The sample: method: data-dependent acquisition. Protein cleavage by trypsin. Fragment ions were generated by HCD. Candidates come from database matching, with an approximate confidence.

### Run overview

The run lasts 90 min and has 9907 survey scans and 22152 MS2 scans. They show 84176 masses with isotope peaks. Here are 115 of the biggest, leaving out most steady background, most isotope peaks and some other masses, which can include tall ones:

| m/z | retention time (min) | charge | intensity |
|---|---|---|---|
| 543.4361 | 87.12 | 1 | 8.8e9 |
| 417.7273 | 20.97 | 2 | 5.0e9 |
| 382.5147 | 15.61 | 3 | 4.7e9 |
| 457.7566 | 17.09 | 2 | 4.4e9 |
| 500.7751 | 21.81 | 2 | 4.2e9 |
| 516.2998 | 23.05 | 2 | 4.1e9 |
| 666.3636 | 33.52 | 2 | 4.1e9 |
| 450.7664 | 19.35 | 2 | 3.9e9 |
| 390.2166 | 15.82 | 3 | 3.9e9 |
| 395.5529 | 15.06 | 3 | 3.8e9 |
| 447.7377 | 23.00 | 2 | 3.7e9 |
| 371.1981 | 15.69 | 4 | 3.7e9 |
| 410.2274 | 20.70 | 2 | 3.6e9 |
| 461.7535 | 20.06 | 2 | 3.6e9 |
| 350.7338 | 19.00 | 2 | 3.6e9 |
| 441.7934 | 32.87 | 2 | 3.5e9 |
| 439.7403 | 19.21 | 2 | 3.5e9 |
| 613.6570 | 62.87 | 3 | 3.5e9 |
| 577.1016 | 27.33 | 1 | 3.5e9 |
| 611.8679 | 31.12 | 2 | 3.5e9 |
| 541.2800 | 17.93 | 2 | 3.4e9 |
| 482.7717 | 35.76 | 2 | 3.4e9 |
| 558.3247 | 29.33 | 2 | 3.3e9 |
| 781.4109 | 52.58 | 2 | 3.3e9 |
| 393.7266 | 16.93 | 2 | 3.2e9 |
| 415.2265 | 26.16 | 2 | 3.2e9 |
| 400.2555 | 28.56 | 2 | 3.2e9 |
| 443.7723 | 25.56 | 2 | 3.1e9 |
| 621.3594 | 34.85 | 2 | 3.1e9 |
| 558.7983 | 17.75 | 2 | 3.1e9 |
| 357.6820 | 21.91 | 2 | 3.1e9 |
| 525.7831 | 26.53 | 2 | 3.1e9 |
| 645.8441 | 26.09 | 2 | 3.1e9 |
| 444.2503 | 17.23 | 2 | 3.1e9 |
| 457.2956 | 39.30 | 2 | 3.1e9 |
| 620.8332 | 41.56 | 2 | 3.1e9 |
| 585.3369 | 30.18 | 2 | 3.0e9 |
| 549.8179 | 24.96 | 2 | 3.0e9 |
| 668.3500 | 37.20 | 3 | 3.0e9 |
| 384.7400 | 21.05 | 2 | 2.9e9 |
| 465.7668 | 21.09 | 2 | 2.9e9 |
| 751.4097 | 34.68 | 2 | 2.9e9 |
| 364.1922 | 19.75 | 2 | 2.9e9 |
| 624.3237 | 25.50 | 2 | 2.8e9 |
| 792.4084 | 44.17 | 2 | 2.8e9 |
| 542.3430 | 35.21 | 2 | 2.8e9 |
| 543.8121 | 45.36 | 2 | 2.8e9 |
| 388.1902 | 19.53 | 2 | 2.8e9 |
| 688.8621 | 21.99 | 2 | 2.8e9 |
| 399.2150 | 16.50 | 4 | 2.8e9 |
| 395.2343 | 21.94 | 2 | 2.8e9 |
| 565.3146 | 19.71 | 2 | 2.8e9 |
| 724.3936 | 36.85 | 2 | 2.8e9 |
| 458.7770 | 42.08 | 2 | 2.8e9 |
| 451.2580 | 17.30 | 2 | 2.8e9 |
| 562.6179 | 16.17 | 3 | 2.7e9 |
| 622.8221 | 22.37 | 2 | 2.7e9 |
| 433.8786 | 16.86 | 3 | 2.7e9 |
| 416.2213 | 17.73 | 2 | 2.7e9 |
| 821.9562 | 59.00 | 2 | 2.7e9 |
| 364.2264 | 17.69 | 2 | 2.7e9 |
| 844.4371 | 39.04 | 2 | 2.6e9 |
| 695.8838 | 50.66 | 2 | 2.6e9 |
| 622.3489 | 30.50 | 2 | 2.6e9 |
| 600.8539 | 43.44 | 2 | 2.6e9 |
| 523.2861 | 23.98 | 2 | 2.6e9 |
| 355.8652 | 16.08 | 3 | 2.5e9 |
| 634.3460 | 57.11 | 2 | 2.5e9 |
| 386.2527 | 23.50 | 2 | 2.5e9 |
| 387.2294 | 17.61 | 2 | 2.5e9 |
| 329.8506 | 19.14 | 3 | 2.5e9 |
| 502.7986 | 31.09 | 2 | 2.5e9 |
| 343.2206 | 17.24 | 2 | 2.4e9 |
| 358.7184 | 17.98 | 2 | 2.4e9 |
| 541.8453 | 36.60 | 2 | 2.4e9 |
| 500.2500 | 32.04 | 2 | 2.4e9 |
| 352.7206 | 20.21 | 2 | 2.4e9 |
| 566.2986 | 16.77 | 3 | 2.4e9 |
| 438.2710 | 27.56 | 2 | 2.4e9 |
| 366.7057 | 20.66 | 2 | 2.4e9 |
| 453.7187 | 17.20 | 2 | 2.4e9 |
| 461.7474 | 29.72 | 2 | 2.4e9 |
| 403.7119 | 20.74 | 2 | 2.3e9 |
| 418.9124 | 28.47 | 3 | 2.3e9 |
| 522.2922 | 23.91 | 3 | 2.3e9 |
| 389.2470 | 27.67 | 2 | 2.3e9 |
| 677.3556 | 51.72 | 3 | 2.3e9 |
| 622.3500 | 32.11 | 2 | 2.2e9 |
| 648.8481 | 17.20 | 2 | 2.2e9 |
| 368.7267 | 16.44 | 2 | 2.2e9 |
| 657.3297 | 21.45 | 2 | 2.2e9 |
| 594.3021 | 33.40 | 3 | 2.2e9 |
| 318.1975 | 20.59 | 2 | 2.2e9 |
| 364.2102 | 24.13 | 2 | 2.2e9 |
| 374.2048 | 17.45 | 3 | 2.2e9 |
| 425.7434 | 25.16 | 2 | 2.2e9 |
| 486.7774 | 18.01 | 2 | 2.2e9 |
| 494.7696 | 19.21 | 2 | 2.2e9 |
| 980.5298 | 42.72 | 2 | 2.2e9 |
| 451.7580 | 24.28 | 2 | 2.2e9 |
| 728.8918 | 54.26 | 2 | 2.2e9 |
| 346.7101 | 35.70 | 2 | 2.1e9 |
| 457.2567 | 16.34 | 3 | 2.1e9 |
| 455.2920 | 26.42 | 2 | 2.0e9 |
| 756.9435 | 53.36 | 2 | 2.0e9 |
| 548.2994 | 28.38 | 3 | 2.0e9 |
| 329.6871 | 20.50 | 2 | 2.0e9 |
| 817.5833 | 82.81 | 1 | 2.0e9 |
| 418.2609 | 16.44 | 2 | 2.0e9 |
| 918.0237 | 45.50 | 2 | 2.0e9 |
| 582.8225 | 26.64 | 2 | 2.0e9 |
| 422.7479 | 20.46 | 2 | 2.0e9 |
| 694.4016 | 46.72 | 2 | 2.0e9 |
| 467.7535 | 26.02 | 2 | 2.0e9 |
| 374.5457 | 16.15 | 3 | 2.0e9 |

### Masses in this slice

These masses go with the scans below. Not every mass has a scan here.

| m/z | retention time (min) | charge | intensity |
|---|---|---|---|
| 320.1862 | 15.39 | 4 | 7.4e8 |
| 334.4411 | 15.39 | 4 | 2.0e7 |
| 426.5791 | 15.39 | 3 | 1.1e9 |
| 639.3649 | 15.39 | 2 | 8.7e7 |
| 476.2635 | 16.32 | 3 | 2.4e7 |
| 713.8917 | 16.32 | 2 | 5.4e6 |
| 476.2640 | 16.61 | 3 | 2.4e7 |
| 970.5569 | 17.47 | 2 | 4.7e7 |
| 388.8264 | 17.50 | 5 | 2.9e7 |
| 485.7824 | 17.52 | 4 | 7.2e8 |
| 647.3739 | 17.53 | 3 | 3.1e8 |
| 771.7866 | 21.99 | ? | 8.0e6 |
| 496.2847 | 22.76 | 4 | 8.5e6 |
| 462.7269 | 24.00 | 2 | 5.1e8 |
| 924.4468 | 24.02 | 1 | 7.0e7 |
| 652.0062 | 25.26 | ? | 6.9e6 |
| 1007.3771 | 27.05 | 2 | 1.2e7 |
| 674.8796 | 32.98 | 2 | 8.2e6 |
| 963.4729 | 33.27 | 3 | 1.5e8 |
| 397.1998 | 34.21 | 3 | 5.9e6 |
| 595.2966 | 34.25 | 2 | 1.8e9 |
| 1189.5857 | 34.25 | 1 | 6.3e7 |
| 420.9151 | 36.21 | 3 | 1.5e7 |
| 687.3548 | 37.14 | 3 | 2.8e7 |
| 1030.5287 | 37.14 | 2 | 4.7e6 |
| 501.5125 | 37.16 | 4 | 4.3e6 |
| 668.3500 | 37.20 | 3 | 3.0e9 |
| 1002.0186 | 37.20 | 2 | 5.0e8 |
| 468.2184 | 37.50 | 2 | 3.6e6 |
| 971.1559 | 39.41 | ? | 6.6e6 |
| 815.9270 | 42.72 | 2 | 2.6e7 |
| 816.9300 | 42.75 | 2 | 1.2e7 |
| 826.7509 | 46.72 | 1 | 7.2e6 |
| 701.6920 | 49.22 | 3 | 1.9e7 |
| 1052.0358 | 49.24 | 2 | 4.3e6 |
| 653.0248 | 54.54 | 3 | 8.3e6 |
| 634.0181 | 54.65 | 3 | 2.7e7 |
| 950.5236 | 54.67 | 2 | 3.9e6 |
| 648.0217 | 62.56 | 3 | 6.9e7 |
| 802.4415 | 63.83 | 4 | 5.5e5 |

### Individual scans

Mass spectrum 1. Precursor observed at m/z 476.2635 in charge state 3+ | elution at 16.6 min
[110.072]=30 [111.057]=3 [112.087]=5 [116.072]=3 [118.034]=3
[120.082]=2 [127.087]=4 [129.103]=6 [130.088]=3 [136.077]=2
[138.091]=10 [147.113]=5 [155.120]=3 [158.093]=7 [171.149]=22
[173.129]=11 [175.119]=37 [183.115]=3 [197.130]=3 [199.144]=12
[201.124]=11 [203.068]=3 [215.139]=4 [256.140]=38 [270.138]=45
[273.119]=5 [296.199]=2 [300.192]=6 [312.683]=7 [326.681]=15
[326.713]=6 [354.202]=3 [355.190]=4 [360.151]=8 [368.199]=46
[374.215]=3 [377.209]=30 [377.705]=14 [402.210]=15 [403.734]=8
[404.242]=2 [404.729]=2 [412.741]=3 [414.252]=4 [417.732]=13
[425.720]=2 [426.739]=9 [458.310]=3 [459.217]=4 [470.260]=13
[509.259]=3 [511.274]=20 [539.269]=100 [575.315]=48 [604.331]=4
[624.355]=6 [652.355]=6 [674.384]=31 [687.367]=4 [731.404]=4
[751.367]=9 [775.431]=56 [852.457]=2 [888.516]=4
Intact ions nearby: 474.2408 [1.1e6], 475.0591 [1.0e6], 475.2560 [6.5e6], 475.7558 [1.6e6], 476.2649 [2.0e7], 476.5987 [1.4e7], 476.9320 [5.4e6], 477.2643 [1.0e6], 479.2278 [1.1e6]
Call: RTSH[Carbamidomethyl]ITVVVSDR
Certainty: outside chance
Other possibilities: [Carbamidomethyl]-RTSHITVVVSDR (outside chance)
The fragments leave the site open.
Peak identities for the leading candidate:
mz,ion
175.119,y1
575.315,y5
674.384,y6
775.431,y7
888.516,y8
539.269,b4
270.138,b4^2
652.355,b5
326.681,b5^2
426.739,b7^2
158.093,y1-17
273.119,y2-17
360.151,y3-17
459.217,y4-17
368.199,b6-18^2
417.732,b7-18^2
511.274,a4
624.355,a5
470.260,prec-18^3
171.149,int VV-28
173.129,int TV-28
183.115,int TV-18
197.130,int IT-18
199.144,int VV
201.124,int TV
203.068,int SD
215.139,int IT
300.192,int TVV
110.072,immonium H
112.087,immonium R-17

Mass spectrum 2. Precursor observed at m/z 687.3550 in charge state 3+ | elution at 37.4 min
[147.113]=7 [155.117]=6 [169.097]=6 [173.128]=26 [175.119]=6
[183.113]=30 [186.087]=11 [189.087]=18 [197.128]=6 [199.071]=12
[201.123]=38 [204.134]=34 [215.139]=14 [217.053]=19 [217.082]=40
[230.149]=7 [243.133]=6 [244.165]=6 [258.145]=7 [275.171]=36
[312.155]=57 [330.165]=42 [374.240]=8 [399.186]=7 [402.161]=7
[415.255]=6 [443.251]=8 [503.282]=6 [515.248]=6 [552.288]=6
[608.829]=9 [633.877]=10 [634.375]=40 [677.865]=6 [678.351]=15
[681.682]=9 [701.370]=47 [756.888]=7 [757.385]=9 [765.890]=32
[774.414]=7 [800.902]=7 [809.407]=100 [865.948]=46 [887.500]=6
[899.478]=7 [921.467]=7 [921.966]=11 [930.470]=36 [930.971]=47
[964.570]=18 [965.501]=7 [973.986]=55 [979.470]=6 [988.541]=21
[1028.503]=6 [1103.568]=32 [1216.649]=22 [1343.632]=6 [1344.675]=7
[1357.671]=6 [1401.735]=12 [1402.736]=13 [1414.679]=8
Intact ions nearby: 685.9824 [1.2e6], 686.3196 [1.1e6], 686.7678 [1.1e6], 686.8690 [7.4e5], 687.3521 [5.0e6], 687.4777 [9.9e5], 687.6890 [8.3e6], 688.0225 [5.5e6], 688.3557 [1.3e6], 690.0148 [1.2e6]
Call: unassigned

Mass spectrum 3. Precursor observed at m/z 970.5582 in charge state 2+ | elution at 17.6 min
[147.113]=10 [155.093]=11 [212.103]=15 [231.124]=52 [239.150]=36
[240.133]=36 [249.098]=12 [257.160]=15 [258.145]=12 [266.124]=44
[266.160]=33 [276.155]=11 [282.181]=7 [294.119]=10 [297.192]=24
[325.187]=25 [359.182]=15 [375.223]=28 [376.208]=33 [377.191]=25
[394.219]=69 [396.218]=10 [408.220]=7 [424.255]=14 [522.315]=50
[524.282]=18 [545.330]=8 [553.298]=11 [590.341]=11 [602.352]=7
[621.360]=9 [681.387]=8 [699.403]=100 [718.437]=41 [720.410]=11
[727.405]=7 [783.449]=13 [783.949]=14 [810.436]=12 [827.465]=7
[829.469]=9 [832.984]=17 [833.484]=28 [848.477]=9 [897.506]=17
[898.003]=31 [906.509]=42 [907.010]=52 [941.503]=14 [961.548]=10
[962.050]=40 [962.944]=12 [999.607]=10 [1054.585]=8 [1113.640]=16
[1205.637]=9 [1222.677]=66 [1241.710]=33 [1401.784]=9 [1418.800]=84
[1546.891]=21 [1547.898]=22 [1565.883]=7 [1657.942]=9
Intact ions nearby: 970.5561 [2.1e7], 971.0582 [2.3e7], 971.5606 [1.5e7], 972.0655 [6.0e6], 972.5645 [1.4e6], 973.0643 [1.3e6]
Call: KHQKPVPALNQPGGIVEK
Certainty: secure
Other possibilities: none close
Peak identities:
mz,ion
147.113,y1
276.155,y2
375.223,y3
545.330,y5
602.352,y6
699.403,y7
827.465,y8
941.503,y9
1054.585,y10
1222.677,y12
1418.800,y14
1546.891,y15
906.509,y17^2
266.160,b2
394.219,b3
522.315,b4
718.437,b6
999.607,b9
1241.710,b11
621.360,b11^2
1565.883,b15
783.449,b15^2
832.984,b16^2
897.506,b17^2
258.145,y2-18
681.387,y7-18
810.436,y8-17
1401.784,y14-17
1657.942,y16-17
829.469,y16-17^2
898.003,y17-17^2
376.208,b3-18
377.191,b3-17
961.548,prec-18^2
962.050,prec-17^2
212.103,int PGG
257.160,int QK
266.124,int HQ
282.181,int PAL
325.187,int PGGI
424.255,int PGGIV
524.282,int PALNQ
553.298,int PGGIVE
783.949,b15^2 13C
833.484,b16^2 13C
907.010,y17^2 13C
1547.898,y15 13C

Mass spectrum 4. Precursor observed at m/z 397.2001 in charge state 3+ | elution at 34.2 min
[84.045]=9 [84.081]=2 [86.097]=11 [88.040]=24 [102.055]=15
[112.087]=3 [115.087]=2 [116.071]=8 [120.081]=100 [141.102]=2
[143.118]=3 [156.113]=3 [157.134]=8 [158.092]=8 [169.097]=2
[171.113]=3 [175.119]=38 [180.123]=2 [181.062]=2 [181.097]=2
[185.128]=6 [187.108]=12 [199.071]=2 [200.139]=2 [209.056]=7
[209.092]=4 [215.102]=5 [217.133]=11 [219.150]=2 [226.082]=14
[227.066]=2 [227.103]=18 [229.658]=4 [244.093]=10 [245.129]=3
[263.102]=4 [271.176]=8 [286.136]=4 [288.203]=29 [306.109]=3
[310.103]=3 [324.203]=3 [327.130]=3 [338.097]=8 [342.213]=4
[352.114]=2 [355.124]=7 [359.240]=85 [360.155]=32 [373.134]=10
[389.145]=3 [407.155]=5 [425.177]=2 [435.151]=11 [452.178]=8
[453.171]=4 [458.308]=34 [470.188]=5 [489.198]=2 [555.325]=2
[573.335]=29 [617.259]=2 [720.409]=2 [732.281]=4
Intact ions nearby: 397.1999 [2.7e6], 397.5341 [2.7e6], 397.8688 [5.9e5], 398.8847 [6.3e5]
Call: ENEPFDVALR
Certainty: secure
Other possibilities: none close
Peak identities:
mz,ion
175.119,y1
288.203,y2
359.240,y3
180.123,y3^2
458.308,y4
229.658,y4^2
573.335,y5
720.409,y6
244.093,b2
373.134,b3
470.188,b4
617.259,b5
732.281,b6
158.092,y1-17
271.176,y2-17
342.213,y3-17
555.325,y5-18
226.082,b2-18
227.066,b2-17
355.124,b3-18
452.178,b4-18
102.055,a1
143.118,int VA-28
157.134,int AL-28
171.113,int VA
185.128,int AL
187.108,int DV-28
209.092,int EP-18
215.102,int DV
217.133,int PF-28
227.103,int EP
245.129,int PF
263.102,int FD
360.155,int PFD
489.198,int EPFD
84.045,immonium E-18
86.097,immonium L/I
88.040,immonium D
112.087,immonium R-17
120.081,immonium F

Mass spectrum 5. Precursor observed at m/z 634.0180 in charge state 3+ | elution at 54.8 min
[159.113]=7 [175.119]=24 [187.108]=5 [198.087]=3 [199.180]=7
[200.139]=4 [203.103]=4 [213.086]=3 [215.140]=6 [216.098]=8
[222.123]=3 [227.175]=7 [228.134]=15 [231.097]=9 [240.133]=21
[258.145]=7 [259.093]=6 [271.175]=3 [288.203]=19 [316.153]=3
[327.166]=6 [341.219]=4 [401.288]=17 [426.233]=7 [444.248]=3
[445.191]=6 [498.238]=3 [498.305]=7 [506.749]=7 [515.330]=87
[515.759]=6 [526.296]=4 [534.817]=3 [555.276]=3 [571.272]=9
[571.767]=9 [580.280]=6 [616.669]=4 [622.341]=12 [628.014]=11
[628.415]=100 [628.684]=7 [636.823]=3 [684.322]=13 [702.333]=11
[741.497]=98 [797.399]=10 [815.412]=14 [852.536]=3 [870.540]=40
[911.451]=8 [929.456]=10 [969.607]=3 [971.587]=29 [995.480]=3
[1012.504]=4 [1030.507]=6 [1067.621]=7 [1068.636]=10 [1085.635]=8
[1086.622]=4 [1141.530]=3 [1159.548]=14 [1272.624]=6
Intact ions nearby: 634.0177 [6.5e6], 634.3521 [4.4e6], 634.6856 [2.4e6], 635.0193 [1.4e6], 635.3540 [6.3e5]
Call: EKSVEELNTELLNLLR
Certainty: secure
Other possibilities: none close
Peak identities:
mz,ion
175.119,y1
288.203,y2
401.288,y3
515.330,y4
628.415,y5
741.497,y6
870.540,y7
971.587,y8
1085.635,y9
258.145,b2
444.248,b4
702.333,b6
815.412,b7
929.456,b8
1030.507,b9
515.759,b9^2
1159.548,b10
580.280,b10^2
1272.624,b11
636.823,b11^2
271.175,y2-17
498.305,y4-17
852.536,y7-18
1067.621,y9-18
240.133,b2-18
327.166,b3-18
426.233,b4-18
555.276,b5-18
684.322,b6-18
797.399,b7-18
911.451,b8-18
1012.504,b9-18
506.749,b9-18^2
1141.530,b10-18
571.272,b10-18^2
571.767,b10-17^2
628.014,prec-18^3
159.113,int SV-28
187.108,int SV
198.087,int NT-18
199.180,int LL-28
200.139,int LN-28
203.103,int TE-28
213.086,int TE-18
216.098,int NT
227.175,int LL
228.134,int LN
231.097,int TE
259.093,int EE
316.153,int SVE
341.219,int LLN
445.191,int SVEE

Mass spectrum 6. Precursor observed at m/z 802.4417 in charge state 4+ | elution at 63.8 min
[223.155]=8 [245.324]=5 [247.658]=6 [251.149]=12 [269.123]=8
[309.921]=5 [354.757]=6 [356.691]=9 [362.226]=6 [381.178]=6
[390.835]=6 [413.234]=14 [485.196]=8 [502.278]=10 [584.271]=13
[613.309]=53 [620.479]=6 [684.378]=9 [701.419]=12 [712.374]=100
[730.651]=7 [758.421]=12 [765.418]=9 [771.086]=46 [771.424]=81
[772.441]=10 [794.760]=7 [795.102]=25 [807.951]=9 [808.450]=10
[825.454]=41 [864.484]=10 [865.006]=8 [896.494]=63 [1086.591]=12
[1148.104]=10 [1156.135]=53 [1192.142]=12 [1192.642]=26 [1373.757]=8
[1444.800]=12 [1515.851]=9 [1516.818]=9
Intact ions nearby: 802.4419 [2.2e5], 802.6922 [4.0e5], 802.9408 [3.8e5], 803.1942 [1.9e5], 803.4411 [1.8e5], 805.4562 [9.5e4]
Call: HIYAQVIAPNGSEVLVAASTVEK[Carbamidomethyl]AIAEQLK
Certainty: outside chance
Other possibilities: HIYAQVIAPNGSEVLVAASTVE[Carbamidomethyl]KAIAEQLK (outside chance)
The fragments leave the site open.
Peak identities for the leading candidate:
mz,ion
701.419,y6
1373.757,y12
1444.800,y13
1515.851,y14
758.421,y14^2
807.951,y15^2
864.484,y16^2
1156.135,y22^2
771.086,y22^3
794.760,y23^3
251.149,b2
613.309,b5
712.374,b6
356.691,b6^2
825.454,b7
413.234,b7^2
896.494,b8
223.155,a2
684.378,a6
269.123,int PNG
485.196,int PNGSE
771.424,y22^3 13C
808.450,y15^2 13C

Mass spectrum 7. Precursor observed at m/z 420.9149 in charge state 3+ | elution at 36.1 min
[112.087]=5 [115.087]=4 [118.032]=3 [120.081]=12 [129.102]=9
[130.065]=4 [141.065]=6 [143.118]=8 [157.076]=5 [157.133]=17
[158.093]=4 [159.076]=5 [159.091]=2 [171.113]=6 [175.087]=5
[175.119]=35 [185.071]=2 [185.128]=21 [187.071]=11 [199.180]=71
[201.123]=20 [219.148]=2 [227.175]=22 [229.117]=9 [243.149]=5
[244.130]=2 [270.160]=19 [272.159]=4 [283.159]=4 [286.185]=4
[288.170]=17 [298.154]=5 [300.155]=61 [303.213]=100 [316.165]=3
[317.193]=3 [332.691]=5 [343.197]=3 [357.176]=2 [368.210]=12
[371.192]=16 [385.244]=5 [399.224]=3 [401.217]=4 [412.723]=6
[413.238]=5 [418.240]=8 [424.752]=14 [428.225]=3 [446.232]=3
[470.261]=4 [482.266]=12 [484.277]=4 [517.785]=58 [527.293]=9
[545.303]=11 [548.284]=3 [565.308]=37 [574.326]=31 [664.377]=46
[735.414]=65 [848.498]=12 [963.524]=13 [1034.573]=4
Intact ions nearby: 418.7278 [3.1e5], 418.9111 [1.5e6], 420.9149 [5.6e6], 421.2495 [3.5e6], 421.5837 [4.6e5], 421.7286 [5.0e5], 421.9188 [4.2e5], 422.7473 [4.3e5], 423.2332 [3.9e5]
Call: IAIDLAAVYRR
Certainty: probable
Other possibilities: IAIDLAVAYRR (outside chance)
The order of two neighbouring residues is in doubt.
Peak identities for the leading candidate:
mz,ion
175.119,y1
664.377,y5
332.691,y5^2
735.414,y6
368.210,y6^2
848.498,y7
424.752,y7^2
963.524,y8
482.266,y8^2
574.326,y10^2
185.128,b2
413.238,b4
158.093,y1-17
157.133,a2
112.087,immonium R-17

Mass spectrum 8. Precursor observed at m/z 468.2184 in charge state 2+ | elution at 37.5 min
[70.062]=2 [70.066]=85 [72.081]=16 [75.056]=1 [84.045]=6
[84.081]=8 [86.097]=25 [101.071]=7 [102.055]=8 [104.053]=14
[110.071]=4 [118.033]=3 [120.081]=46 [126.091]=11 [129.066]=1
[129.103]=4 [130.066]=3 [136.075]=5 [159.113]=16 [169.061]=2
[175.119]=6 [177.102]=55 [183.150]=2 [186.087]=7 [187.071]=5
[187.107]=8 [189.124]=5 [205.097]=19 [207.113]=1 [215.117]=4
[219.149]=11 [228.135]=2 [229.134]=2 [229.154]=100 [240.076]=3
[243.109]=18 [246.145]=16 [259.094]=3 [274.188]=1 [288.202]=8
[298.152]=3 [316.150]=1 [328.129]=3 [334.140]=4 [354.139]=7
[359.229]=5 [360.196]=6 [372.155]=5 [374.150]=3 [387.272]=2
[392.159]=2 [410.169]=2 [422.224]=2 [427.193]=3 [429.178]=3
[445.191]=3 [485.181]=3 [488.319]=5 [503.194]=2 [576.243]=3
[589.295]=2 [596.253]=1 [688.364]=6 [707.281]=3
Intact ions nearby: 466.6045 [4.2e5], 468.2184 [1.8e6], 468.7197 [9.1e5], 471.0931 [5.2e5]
Call: GFEGGQMPL
Certainty: favoured
Other possibilities: GFEGGQMPI (outside chance)
Leucine and isoleucine cannot be told apart here.
Peak identities for the leading candidate:
mz,ion
229.154,y2
360.196,y3
205.097,b2
334.140,b3
576.243,b6
707.281,b7
177.102,a2
169.061,int EG-18
186.087,int GQ
187.071,int EG
243.109,int GGQ
374.150,int GGQM
70.066,immonium P
84.045,immonium E-18
86.097,immonium L/I
101.071,immonium Q
102.055,immonium E
104.053,immonium M
120.081,immonium F

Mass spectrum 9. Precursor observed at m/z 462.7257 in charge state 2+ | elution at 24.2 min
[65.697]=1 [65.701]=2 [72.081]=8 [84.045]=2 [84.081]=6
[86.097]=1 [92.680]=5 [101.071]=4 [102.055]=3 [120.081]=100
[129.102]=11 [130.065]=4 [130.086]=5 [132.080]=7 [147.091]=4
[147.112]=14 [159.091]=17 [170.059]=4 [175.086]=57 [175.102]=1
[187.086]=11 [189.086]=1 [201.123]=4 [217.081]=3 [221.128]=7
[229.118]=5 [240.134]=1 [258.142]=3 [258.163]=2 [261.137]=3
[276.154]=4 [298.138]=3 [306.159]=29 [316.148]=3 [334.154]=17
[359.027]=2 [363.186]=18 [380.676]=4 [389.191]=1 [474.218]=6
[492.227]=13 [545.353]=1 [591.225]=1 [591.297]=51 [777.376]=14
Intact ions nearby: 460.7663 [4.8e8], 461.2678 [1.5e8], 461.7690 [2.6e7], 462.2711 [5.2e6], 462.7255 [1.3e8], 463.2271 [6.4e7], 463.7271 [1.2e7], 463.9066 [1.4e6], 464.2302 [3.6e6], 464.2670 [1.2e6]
Call: FWVESEK
Certainty: secure
Other possibilities: none close
Peak identities:
mz,ion
147.112,y1
276.154,y2
363.186,y3
492.227,y4
591.297,y5
777.376,y6
389.191,y6^2
334.154,b2
129.102,y1-18
130.086,y1-17
258.142,y2-18
474.218,y4-18
380.676,y6-17^2
306.159,a2
189.086,int ES-28
201.123,int VE-28
217.081,int ES
229.118,int VE
298.138,int VES-18
316.148,int VES
72.081,immonium V
84.045,immonium E-18
84.081,immonium K-17
102.055,immonium E
120.081,immonium F
159.091,immonium W

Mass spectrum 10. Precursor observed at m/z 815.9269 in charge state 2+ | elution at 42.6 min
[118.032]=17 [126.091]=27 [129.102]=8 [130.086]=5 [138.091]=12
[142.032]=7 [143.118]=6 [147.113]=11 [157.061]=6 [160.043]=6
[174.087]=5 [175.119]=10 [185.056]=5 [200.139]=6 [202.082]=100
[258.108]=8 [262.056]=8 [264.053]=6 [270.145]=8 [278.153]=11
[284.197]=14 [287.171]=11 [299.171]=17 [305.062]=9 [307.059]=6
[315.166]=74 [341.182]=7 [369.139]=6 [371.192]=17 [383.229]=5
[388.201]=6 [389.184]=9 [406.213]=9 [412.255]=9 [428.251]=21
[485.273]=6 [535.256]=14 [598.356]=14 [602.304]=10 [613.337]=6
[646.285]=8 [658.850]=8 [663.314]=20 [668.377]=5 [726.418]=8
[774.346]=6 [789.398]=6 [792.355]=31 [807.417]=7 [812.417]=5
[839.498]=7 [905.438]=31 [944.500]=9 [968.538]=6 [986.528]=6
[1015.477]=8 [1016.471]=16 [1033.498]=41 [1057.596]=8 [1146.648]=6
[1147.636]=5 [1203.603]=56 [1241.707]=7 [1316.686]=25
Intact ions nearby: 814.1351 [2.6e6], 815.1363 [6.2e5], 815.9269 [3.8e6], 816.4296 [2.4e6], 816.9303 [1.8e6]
Call: SNIIK[Acetyl]QIEQEQMK
Certainty: secure
Other possibilities: none close
Peak identities:
mz,ion
147.113,y1
278.153,y2
406.213,y3
535.256,y4
663.314,y5
792.355,y6
905.438,y7
1033.498,y8
1203.603,y9
602.304,y9^2
1316.686,y10
658.850,y10^2
202.082,b2
315.166,b3
428.251,b4
598.356,b5
726.418,b6
839.498,b7
968.538,b8
129.102,y1-18
130.086,y1-17
388.201,y3-18
389.184,y3-17
646.285,y5-17
774.346,y6-18
1016.471,y8-17
185.056,b2-17
174.087,a2
287.171,a3
807.417,prec-17^2
258.108,int EQ
284.197,int IK[Acetyl]
299.171,int K[Acetyl]Q
371.192,int QIE
412.255,int IK[Acetyl]Q
126.091,immonium K(ac)-17
143.118,immonium K(ac)

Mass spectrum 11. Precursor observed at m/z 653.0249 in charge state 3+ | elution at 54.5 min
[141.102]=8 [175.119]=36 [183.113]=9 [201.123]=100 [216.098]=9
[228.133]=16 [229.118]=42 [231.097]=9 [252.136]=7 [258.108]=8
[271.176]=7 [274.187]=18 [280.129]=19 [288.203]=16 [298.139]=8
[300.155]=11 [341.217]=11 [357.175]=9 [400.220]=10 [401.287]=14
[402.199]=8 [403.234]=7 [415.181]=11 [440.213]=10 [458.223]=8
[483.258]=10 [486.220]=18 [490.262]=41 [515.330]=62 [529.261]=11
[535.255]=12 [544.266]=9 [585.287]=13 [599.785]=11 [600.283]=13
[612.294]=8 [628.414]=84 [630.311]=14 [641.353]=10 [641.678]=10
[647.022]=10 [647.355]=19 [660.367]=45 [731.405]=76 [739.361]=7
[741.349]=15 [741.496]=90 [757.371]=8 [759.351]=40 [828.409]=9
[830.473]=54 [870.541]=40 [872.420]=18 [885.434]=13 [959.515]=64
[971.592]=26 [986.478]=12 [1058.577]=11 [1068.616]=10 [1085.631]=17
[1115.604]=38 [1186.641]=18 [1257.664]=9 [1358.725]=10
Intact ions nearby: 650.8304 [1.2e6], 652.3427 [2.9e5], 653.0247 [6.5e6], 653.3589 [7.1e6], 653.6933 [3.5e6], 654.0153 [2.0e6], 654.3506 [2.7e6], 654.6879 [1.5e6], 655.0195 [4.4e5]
Relative to scan 5, this peptide measures about 57.02 Da heavier. Shared peaks include that scan's y2, y3, y4, y5, y6, y7, y8 and y9. Moved by the same mass, divided by the ion's charge: that scan's b6 to 759.351, b8 to 986.478, b9^2 to 544.266.
Call: [Carbamidomethyl]-EKSVEELNTELLNLLR
Certainty: uncertain
Other possibilities: EK[Carbamidomethyl]SVEELNTELLNLLR (outside chance); E[Carbamidomethyl]KSVEELNTELLNLLR (outside chance)
The fragments leave the site open.
Peak identities for the leading candidate:
mz,ion
175.119,y1
288.203,y2
401.287,y3
515.330,y4
628.414,y5
741.496,y6
870.541,y7
971.592,y8
1085.631,y9
402.199,b3
630.311,b5
759.351,b6
986.478,b8
544.266,b9^2
271.176,y2-17
298.139,b2-17
483.258,b4-18
612.294,b5-18
599.785,b10-18^2
647.022,prec-18^3
647.355,prec-17^3
201.123,int VE-28
216.098,int NT
228.133,int LN
229.118,int VE
231.097,int TE
341.217,int LLN
357.175,int ELN
458.223,int ELNT
486.220,int EELN
600.283,b10-18^2 13C

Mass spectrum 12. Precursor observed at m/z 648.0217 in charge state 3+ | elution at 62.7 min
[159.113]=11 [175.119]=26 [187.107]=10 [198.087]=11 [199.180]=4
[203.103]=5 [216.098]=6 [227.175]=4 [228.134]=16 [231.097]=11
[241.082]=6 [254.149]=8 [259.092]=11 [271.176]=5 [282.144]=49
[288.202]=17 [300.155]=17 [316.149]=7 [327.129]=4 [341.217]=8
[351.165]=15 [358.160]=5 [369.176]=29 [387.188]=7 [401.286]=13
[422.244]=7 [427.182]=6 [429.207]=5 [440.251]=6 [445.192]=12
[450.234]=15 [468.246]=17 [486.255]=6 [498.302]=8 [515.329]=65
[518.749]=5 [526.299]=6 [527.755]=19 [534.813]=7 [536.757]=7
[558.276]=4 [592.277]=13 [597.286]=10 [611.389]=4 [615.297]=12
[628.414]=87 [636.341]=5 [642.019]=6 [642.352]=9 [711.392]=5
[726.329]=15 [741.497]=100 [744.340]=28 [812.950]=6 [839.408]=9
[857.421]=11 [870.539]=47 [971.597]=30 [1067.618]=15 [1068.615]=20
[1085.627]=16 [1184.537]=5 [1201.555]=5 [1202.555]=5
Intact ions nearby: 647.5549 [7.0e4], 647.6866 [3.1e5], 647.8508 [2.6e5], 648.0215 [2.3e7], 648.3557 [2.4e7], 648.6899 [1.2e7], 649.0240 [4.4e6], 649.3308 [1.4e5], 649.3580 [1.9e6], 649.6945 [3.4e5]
Relative to scan 5, this peptide measures about 42.01 Da heavier. The peaks in common include scan 5's y1, y2, y3, y4, y5, y6, y7 and y9. Moved by the same mass, divided by the ion's charge: scan 5's b2 to 300.155, b4 to 486.255, b6 to 744.340, b7 to 857.421, b9^2 to 536.757.
Call: [Acetyl]-EKSVEELNTELLNLLR
Certainty: favoured
Other possibilities: EK[Acetyl]SVEELNTELLNLLR (outside chance)
The fragments leave the site open.
Peak identities for the leading candidate:
mz,ion
175.119,y1
288.202,y2
401.286,y3
515.329,y4
628.414,y5
741.497,y6
870.539,y7
1085.627,y9
300.155,b2
387.188,b3
486.255,b4
615.297,b5
744.340,b6
857.421,b7
536.757,b9^2
1201.555,b10
271.176,y2-17
498.302,y4-17
611.389,y5-17
1067.618,y9-18
812.950,y14-18^2
282.144,b2-18
369.176,b3-18
468.246,b4-18
597.286,b5-18
726.329,b6-18
839.408,b7-18
527.755,b9-18^2
1184.537,b10-17
592.277,b10-18^2
642.019,prec-18^3
159.113,int SV-28
187.107,int SV
198.087,int NT-18
199.180,int LL-28
203.103,int TE-28
216.098,int NT
227.175,int LL
228.134,int LN
231.097,int TE
241.082,int EE-18
259.092,int EE
316.149,int SVE
341.217,int LLN
358.160,int VEE
445.192,int SVEE
642.352,prec-18^3 13C
1202.555,b10 13C

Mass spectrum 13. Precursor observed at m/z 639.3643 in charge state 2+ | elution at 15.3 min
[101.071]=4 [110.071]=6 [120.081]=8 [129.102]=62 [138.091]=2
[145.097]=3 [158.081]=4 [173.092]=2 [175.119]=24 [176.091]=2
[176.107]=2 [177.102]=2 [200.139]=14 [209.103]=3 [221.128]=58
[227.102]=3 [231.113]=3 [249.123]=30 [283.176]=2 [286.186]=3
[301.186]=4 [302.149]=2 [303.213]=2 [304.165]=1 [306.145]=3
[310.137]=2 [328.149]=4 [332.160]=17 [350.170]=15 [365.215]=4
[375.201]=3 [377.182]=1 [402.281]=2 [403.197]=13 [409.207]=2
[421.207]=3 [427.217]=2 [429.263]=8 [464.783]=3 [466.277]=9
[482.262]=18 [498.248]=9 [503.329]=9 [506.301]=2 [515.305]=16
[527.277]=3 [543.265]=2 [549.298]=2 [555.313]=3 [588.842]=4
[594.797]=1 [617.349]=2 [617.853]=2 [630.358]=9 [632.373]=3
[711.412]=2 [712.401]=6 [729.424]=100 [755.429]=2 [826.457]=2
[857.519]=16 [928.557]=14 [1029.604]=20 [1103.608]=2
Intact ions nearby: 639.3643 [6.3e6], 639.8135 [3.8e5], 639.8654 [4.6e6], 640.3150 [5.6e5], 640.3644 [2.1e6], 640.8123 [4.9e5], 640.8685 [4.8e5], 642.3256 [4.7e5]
Call: TFTAKPETVKR
Certainty: secure
Other possibilities: none close
Peak identities:
mz,ion
175.119,y1
303.213,y2
402.281,y3
503.329,y4
632.373,y5
729.424,y6
365.215,y6^2
857.519,y7
429.263,y7^2
928.557,y8
464.783,y8^2
1029.604,y9
515.305,y9^2
588.842,y10^2
249.123,b2
350.170,b3
421.207,b4
549.298,b5
1103.608,b10
286.186,y2-17
711.412,y6-18
712.401,y6-17
506.301,y9-18^2
231.113,b2-18
332.160,b3-18
403.197,b4-18
221.128,a2
630.358,prec-18^2
145.097,int TA-28
173.092,int TA
200.139,int AK
227.102,int PE
283.176,int TAK-18
301.186,int TAK
310.137,int PET-18
328.149,int PET
427.217,int PETV
555.313,int PETVK
120.081,immonium F

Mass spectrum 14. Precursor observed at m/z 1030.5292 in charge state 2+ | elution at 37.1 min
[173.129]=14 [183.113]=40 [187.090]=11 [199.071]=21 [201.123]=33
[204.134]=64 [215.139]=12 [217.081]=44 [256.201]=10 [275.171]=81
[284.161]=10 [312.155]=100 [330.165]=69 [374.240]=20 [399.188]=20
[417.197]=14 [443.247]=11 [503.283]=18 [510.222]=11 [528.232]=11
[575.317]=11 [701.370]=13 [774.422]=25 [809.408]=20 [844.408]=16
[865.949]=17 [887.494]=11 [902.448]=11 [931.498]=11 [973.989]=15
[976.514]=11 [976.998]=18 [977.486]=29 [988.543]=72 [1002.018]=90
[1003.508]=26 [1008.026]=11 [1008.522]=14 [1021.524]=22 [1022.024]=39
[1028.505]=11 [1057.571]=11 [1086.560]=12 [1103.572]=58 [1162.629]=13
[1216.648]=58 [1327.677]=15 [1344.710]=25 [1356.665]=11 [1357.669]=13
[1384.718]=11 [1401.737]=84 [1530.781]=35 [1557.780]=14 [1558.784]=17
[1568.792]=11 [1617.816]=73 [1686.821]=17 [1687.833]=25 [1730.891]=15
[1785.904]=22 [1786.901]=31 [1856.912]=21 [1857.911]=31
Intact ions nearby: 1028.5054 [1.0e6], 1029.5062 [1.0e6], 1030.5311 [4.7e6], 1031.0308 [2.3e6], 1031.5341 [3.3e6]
Call: none found

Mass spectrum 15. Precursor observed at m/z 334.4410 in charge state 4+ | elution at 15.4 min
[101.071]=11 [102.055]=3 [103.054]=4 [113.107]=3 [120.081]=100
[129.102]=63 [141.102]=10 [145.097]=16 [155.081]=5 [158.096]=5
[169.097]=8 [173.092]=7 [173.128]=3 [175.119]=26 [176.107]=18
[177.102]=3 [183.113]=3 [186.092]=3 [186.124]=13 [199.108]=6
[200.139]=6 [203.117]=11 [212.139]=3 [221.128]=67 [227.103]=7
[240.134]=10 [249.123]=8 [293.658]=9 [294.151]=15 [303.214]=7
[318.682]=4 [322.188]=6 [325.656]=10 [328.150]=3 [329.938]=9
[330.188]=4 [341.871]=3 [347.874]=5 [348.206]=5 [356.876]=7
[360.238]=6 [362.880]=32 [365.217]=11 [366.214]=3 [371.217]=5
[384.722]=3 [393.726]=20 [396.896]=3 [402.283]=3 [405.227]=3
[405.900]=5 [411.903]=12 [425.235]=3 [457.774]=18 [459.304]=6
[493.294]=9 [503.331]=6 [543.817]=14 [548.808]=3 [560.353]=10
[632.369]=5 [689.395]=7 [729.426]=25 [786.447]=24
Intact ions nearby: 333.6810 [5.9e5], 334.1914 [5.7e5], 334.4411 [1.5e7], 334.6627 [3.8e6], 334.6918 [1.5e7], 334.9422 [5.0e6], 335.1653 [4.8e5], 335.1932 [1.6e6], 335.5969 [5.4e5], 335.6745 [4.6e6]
Call: TFTAKPETVK[Carbamidomethyl]R
Certainty: outside chance
Other possibilities: TFTAKPE[Carbamidomethyl]TVKR (outside chance); TFTAK[Carbamidomethyl]PETVKR (outside chance)
The fragments leave the site open.
Peak identities for the leading candidate:
mz,ion
175.119,y1
360.238,y2
459.304,y3
560.353,y4
689.395,y5
786.447,y6
393.726,y6^2
457.774,y7^2
493.294,y8^2
543.817,y9^2
362.880,y9^3
411.903,y10^3
249.123,b2
384.722,y6-18^2
221.128,a2
329.938,prec-18^4
330.188,prec-17^4
145.097,int TA-28
155.081,int TA-18
173.092,int TA
199.108,int PE-28
200.139,int AK
227.103,int PE
328.150,int PET
102.055,immonium E
120.081,immonium F

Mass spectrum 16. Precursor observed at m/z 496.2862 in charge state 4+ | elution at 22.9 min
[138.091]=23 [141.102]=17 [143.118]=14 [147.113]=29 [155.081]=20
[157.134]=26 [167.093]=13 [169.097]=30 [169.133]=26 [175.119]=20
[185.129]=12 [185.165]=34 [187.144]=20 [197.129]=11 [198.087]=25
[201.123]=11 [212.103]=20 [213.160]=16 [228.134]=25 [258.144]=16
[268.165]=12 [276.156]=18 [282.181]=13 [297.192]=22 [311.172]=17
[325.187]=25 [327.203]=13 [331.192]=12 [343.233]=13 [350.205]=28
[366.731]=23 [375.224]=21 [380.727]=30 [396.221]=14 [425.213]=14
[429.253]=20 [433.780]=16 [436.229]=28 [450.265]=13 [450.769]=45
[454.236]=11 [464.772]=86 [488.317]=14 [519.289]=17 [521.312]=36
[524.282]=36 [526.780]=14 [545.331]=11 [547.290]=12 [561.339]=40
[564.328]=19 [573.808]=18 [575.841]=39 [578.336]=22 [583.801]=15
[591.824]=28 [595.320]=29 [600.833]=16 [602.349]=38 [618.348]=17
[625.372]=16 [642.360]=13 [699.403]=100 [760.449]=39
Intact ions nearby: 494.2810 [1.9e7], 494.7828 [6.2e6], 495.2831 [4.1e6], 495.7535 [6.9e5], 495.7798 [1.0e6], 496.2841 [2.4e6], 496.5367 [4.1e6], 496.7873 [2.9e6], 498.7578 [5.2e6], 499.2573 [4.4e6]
Against scan 3, this peptide measures about 42.01 Da heavier. Shared peaks include that scan's y1, y2, y3, y5, y6 and y7. Moved by the same mass, divided by the ion's charge: scan 3's b3 to 436.229, b4 to 564.328, b6 to 760.449, b11^2 to 642.360.
Call: K[Acetyl]HQKPVPALNQPGGIVEK
Certainty: favoured
Other possibilities: KHQK[Acetyl]PVPALNQPGGIVEK (outside chance); [Acetyl]-KHQKPVPALNQPGGIVEK (outside chance)
The fragments leave the site open.
Peak identities for the leading candidate:
mz,ion
147.113,y1
276.156,y2
375.224,y3
545.331,y5
602.349,y6
699.403,y7
350.205,y7^2
436.229,b3
564.328,b4
331.192,b5^2
760.449,b6
380.727,b6^2
429.253,b7^2
464.772,b8^2
521.312,b9^2
578.336,b10^2
642.360,b11^2
258.144,y2-18
519.289,y10-17^2
143.118,a1
141.102,int PA-28
155.081,int PG
157.134,int AL-28
169.097,int PA
169.133,int PV-28
185.129,int AL
185.165,int IV-28
197.129,int PV
212.103,int PGG
213.160,int IV
228.134,int LN
268.165,int VPA
282.181,int PAL
325.187,int PGGI
327.203,int GGIV
396.221,int PALN
524.282,int PALNQ

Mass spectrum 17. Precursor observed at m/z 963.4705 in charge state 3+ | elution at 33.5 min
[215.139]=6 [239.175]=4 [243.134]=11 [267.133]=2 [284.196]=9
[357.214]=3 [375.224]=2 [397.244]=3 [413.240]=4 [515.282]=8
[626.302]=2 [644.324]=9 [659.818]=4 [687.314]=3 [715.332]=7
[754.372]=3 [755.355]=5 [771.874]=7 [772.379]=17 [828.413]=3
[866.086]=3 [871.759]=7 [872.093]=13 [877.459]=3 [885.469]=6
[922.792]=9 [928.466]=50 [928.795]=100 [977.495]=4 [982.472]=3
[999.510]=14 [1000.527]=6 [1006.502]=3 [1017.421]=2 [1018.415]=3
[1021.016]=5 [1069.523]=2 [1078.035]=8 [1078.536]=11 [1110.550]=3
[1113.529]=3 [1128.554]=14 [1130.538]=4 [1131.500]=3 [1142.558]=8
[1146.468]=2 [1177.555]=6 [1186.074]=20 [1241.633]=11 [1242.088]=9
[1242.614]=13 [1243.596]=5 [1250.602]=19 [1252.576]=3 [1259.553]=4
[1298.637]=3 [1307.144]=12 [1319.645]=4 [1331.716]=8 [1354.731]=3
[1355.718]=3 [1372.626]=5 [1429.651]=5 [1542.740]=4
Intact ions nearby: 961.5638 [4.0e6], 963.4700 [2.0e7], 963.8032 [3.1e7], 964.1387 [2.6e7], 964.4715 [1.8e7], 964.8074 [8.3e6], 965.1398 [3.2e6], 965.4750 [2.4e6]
Call: AVIESENSAERDQLLENLQE[Carbamidomethyl]GMEVK
Certainty: outside chance
Other possibilities: AVIESENSAERDQLLENLQEGM[Carbamidomethyl]EVK (outside chance)
The fragments leave the site open.
Peak identities for the leading candidate:
mz,ion
375.224,y3
1130.538,y19^2
284.196,b3
413.240,b4
1429.651,b13
715.332,b13^2
1542.740,b14
771.874,b14^2
828.413,b15^2
1006.502,b18^2
357.214,y3-18
1186.074,y20-18^2

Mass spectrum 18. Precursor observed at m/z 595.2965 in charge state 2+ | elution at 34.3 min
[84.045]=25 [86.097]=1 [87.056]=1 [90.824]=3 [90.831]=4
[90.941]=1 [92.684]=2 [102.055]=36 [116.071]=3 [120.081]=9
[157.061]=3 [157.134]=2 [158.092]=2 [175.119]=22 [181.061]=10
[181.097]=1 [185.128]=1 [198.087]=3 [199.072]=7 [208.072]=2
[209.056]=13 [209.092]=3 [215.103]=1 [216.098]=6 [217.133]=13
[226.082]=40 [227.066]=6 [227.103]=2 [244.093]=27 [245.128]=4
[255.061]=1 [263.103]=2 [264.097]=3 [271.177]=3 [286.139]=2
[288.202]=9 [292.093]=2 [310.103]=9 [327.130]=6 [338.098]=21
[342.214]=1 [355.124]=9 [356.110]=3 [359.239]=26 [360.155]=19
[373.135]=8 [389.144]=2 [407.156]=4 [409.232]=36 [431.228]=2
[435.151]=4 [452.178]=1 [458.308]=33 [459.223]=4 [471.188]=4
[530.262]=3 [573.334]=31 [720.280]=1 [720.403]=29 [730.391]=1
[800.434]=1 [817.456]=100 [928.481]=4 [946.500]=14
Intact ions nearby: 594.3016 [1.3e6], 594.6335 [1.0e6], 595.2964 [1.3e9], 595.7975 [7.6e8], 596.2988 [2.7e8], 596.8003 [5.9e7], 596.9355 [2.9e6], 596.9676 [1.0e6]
Same neutral mass as scan 4, at another charge and at about the same time. The peaks in common include scan 4's b2, b3, y1, y2, y3, y4, y5 and y6.
Call: ENEPFDVALR
Certainty: secure
Other possibilities: none close
Peak identities:
mz,ion
175.119,y1
288.202,y2
359.239,y3
458.308,y4
573.334,y5
720.403,y6
817.456,y7
409.232,y7^2
946.500,y8
244.093,b2
373.135,b3
158.092,y1-17
271.177,y2-17
342.214,y3-17
800.434,y7-17
928.481,y8-18
226.082,b2-18
227.066,b2-17
355.124,b3-18
356.110,b3-17
452.178,b4-18
102.055,a1
216.098,a2
157.134,int AL-28
185.128,int AL
209.092,int EP-18
215.103,int DV
217.133,int PF-28
227.103,int EP
245.128,int PF
263.103,int FD
286.139,int DVA
360.155,int PFD
459.223,int PFDV
530.262,int PFDVA
84.045,immonium E-18
86.097,immonium L/I
87.056,immonium N
120.081,immonium F

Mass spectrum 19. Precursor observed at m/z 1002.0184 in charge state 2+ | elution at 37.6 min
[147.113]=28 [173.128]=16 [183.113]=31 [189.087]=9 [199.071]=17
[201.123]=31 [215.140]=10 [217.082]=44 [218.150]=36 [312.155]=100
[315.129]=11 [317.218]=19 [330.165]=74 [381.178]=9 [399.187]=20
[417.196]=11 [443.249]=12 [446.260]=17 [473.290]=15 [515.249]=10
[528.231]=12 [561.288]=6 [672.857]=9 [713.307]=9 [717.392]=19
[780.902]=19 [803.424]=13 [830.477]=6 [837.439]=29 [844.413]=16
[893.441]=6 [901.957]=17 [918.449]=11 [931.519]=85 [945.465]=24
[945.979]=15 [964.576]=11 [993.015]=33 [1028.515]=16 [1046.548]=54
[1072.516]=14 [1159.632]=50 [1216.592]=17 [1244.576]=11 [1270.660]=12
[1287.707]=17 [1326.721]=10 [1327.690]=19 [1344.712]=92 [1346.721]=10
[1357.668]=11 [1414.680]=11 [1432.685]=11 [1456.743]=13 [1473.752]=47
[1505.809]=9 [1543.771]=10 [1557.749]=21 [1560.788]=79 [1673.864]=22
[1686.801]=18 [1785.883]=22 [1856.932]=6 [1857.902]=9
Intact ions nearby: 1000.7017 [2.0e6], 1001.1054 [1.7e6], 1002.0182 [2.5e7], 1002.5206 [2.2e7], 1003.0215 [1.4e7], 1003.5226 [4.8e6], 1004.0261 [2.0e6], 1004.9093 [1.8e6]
Call: ISELSEGQIDTLRDEVAK
Certainty: secure
Other possibilities: none close
Peak identities:
mz,ion
147.113,y1
218.150,y2
317.218,y3
446.260,y4
561.288,y5
717.392,y6
830.477,y7
931.519,y8
1046.548,y9
1159.632,y10
1344.712,y12
672.857,y12^2
1473.752,y13
1560.788,y14
780.902,y14^2
1673.864,y15
837.439,y15^2
901.957,y16^2
945.465,y17^2
201.123,b2
330.165,b3
443.249,b4
844.413,b8
1072.516,b10
1686.801,b15
1785.883,b16
893.441,b16^2
1856.932,b17
1270.660,y11-17
1327.690,y12-17
1456.743,y13-17
1543.771,y14-17
183.113,b2-18
312.155,b3-18
173.128,a2
993.015,prec-18^2
189.087,int SE-28
199.071,int SE-18
215.140,int TL
217.082,int SE
315.129,int EGQ
417.196,int SELS

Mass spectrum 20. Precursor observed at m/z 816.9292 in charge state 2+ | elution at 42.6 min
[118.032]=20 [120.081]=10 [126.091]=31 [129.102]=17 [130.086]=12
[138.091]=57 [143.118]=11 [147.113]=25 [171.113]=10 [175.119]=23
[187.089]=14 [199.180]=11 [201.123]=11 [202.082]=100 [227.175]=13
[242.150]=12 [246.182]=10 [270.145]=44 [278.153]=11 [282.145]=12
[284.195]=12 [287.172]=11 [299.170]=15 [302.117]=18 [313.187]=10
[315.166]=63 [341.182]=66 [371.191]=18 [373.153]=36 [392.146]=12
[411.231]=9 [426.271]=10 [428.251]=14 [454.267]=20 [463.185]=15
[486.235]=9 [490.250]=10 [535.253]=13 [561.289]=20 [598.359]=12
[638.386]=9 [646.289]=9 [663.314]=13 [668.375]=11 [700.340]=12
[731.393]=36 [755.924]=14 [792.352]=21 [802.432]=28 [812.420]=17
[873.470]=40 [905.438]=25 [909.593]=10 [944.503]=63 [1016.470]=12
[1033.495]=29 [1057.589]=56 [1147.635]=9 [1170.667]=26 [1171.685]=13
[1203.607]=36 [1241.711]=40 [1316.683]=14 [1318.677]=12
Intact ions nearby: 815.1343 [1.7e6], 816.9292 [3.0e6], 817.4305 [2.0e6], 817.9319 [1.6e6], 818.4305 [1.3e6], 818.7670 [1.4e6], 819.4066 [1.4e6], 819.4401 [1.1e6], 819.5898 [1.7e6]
Call: SNIIK[Acetyl]QLEQEQMK selected as M+2
Certainty: probable
Other possibilities: SNIIK[Acetyl]QIEQEQMK selected as M+2 (outside chance)
Leucine and isoleucine cannot be told apart here.
Peak identities for the leading candidate:
mz,ion
147.113,y1
278.153,y2
535.253,y4
663.314,y5
792.352,y6
905.438,y7
1033.495,y8
1203.607,y9
1316.683,y10
202.082,b2
315.166,b3
428.251,b4
598.359,b5
129.102,y1-18
130.086,y1-17
646.289,y5-17
1016.470,y8-17
287.172,a3
371.191,int QLE
126.091,immonium K(ac)-17
143.118,immonium K(ac)

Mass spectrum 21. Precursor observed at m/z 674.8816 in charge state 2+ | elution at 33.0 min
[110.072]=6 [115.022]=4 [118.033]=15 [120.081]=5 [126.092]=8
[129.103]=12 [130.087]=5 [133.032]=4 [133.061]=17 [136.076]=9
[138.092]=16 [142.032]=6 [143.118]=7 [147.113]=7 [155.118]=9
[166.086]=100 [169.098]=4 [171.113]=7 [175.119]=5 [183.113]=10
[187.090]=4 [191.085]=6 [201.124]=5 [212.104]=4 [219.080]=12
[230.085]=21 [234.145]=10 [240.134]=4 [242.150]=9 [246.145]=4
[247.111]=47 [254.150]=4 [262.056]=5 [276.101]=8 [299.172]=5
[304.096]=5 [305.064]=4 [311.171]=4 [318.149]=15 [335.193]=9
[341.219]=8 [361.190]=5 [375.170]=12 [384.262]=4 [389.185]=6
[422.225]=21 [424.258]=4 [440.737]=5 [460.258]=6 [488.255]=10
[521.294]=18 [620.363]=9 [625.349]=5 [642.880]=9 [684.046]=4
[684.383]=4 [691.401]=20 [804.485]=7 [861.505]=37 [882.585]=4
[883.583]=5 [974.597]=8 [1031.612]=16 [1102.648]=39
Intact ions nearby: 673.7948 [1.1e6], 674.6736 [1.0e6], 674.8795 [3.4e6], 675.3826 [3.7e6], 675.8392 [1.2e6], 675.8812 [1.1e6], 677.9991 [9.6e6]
Call: VM[Oxidation]AGLGIAVVSTSK
Certainty: secure
Other possibilities: none close
Peak identities:
mz,ion
147.113,y1
234.145,y2
335.193,y3
422.225,y4
521.294,y5
620.363,y6
691.401,y7
804.485,y8
861.505,y9
974.597,y10
1031.612,y11
1102.648,y12
625.349,y13^2
247.111,b2
318.149,b3
375.170,b4
488.255,b5
129.103,y1-18
130.087,y1-17
183.113,b2-64
254.150,b3-64
311.171,b4-64
424.258,b5-64
460.258,a5
642.880,prec-64^2
143.118,int GL-28
171.113,int GL
191.085,int M[Oxidation]A-28
219.080,int M[Oxidation]A
242.150,int AGL
276.101,int M[Oxidation]AG
299.172,int AGLG
341.219,int GLGI
389.185,int M[Oxidation]AGL

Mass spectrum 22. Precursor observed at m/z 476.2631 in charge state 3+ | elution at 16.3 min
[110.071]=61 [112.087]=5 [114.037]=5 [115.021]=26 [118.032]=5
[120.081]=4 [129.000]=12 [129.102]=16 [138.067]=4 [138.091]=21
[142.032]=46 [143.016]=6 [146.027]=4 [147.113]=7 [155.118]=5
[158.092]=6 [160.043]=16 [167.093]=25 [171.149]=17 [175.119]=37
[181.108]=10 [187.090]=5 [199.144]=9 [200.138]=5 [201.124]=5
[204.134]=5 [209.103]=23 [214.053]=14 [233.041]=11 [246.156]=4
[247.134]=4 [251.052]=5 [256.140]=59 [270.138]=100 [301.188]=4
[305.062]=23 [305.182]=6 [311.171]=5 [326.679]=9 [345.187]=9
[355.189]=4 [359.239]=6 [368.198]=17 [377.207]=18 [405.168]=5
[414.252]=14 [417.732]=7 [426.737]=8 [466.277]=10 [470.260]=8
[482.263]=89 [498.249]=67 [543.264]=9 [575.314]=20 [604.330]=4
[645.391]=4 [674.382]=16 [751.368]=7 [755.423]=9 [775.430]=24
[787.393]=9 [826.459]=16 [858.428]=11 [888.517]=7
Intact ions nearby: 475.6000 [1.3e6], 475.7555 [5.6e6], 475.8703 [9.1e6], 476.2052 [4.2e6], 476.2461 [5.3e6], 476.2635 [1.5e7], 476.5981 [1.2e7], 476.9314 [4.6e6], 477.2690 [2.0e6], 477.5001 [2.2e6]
Call: RTSH[Carbamidomethyl]ITVVVSDR
Certainty: probable
Other possibilities: none close
Peak identities:
mz,ion
175.119,y1
575.314,y5
674.382,y6
775.430,y7
888.517,y8
345.187,b3
270.138,b4^2
326.679,b5^2
377.207,b6^2
426.737,b7^2
158.092,y1-17
368.198,b6-18^2
417.732,b7-18^2
470.260,prec-18^3
110.071,immonium H
112.087,immonium R-17

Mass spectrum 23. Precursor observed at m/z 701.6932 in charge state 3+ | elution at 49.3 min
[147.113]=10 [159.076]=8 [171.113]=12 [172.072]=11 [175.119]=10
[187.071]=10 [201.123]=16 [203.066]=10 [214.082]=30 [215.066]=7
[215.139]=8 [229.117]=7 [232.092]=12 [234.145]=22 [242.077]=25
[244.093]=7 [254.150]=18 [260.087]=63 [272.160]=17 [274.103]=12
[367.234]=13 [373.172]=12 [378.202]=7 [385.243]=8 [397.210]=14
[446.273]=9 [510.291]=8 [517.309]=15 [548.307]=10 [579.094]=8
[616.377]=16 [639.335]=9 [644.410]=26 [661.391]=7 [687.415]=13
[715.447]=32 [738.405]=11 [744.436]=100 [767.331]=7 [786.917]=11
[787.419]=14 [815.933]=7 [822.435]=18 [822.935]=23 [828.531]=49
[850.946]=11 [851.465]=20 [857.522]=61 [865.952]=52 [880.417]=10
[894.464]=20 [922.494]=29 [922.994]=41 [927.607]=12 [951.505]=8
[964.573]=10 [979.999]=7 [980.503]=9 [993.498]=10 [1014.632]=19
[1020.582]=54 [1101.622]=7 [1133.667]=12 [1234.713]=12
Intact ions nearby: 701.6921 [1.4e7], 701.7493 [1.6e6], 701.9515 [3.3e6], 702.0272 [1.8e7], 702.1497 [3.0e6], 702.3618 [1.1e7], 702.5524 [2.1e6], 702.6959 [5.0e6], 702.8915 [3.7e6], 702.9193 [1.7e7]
Call: [Carbamidomethyl]-SDLSADINEHLIVELYSK
Certainty: probable
Other possibilities: none close
Peak identities:
mz,ion
147.113,y1
234.145,y2
397.210,y3
510.291,y4
639.335,y5
738.405,y6
964.573,y8
1101.622,y9
786.917,y13^2
822.435,y14^2
865.952,y15^2
922.494,y16^2
979.999,y17^2
260.087,b2
373.172,b3
242.077,b2-18
232.092,a2
254.150,int LSA-18
272.160,int LSA
274.103,int SAD
787.419,y13^2 13C
822.935,y14^2 13C
922.994,y16^2 13C
980.503,y17^2 13C

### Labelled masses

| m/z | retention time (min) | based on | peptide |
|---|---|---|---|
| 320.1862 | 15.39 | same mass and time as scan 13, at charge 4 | TFTAKPETVKR |
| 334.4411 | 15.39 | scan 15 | TFTAKPETVK[Carbamidomethyl]R (only a guess) |
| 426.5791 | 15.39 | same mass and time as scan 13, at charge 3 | TFTAKPETVKR |
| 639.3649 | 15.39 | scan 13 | TFTAKPETVKR |
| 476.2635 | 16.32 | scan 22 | RTSH[Carbamidomethyl]ITVVVSDR |
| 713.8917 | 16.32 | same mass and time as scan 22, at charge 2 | RTSH[Carbamidomethyl]ITVVVSDR |
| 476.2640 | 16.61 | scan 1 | RTSH[Carbamidomethyl]ITVVVSDR (only a guess) |
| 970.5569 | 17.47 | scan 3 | KHQKPVPALNQPGGIVEK |
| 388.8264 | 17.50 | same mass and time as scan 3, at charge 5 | KHQKPVPALNQPGGIVEK |
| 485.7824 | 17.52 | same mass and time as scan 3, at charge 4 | KHQKPVPALNQPGGIVEK |
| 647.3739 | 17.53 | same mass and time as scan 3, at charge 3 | KHQKPVPALNQPGGIVEK |
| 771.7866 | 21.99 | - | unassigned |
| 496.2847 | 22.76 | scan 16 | K[Acetyl]HQKPVPALNQPGGIVEK (site uncertain) |
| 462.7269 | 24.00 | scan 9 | FWVESEK |
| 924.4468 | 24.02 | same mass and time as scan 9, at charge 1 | FWVESEK |
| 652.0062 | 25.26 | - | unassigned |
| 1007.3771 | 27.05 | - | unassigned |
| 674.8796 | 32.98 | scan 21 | VM[Oxidation]AGLGIAVVSTSK |
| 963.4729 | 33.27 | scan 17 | AVIESENSAERDQLLENLQE[Carbamidomethyl]GMEVK (only a guess) |
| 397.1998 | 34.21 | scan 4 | ENEPFDVALR |
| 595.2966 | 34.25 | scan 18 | ENEPFDVALR |
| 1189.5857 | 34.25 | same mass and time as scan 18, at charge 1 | ENEPFDVALR |
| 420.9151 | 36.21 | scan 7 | IAIDLAAVYRR |
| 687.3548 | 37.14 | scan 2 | unassigned |
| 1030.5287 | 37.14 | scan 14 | unassigned |
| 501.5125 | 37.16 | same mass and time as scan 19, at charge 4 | ISELSEGQIDTLRDEVAK |
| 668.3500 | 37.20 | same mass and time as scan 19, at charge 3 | ISELSEGQIDTLRDEVAK |
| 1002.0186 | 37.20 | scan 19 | ISELSEGQIDTLRDEVAK |
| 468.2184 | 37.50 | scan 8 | GFEGGQMPL (I or L uncertain) |
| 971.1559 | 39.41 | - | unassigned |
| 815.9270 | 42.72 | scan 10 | SNIIK[Acetyl]QIEQEQMK |
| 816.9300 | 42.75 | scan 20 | SNIIK[Acetyl]QLEQEQMK selected as M+2 |
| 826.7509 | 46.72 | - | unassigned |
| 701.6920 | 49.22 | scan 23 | [Carbamidomethyl]-SDLSADINEHLIVELYSK |
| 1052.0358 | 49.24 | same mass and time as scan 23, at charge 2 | [Carbamidomethyl]-SDLSADINEHLIVELYSK |
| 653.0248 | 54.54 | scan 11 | [Carbamidomethyl]-EKSVEELNTELLNLLR (uncertain) |
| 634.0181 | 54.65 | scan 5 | EKSVEELNTELLNLLR |
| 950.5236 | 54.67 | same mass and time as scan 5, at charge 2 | EKSVEELNTELLNLLR |
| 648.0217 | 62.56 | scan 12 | [Acetyl]-EKSVEELNTELLNLLR (site uncertain) |
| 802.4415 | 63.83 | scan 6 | HIYAQVIAPNGSEVLVAASTVEK[Carbamidomethyl]AIAEQLK (only a guess) |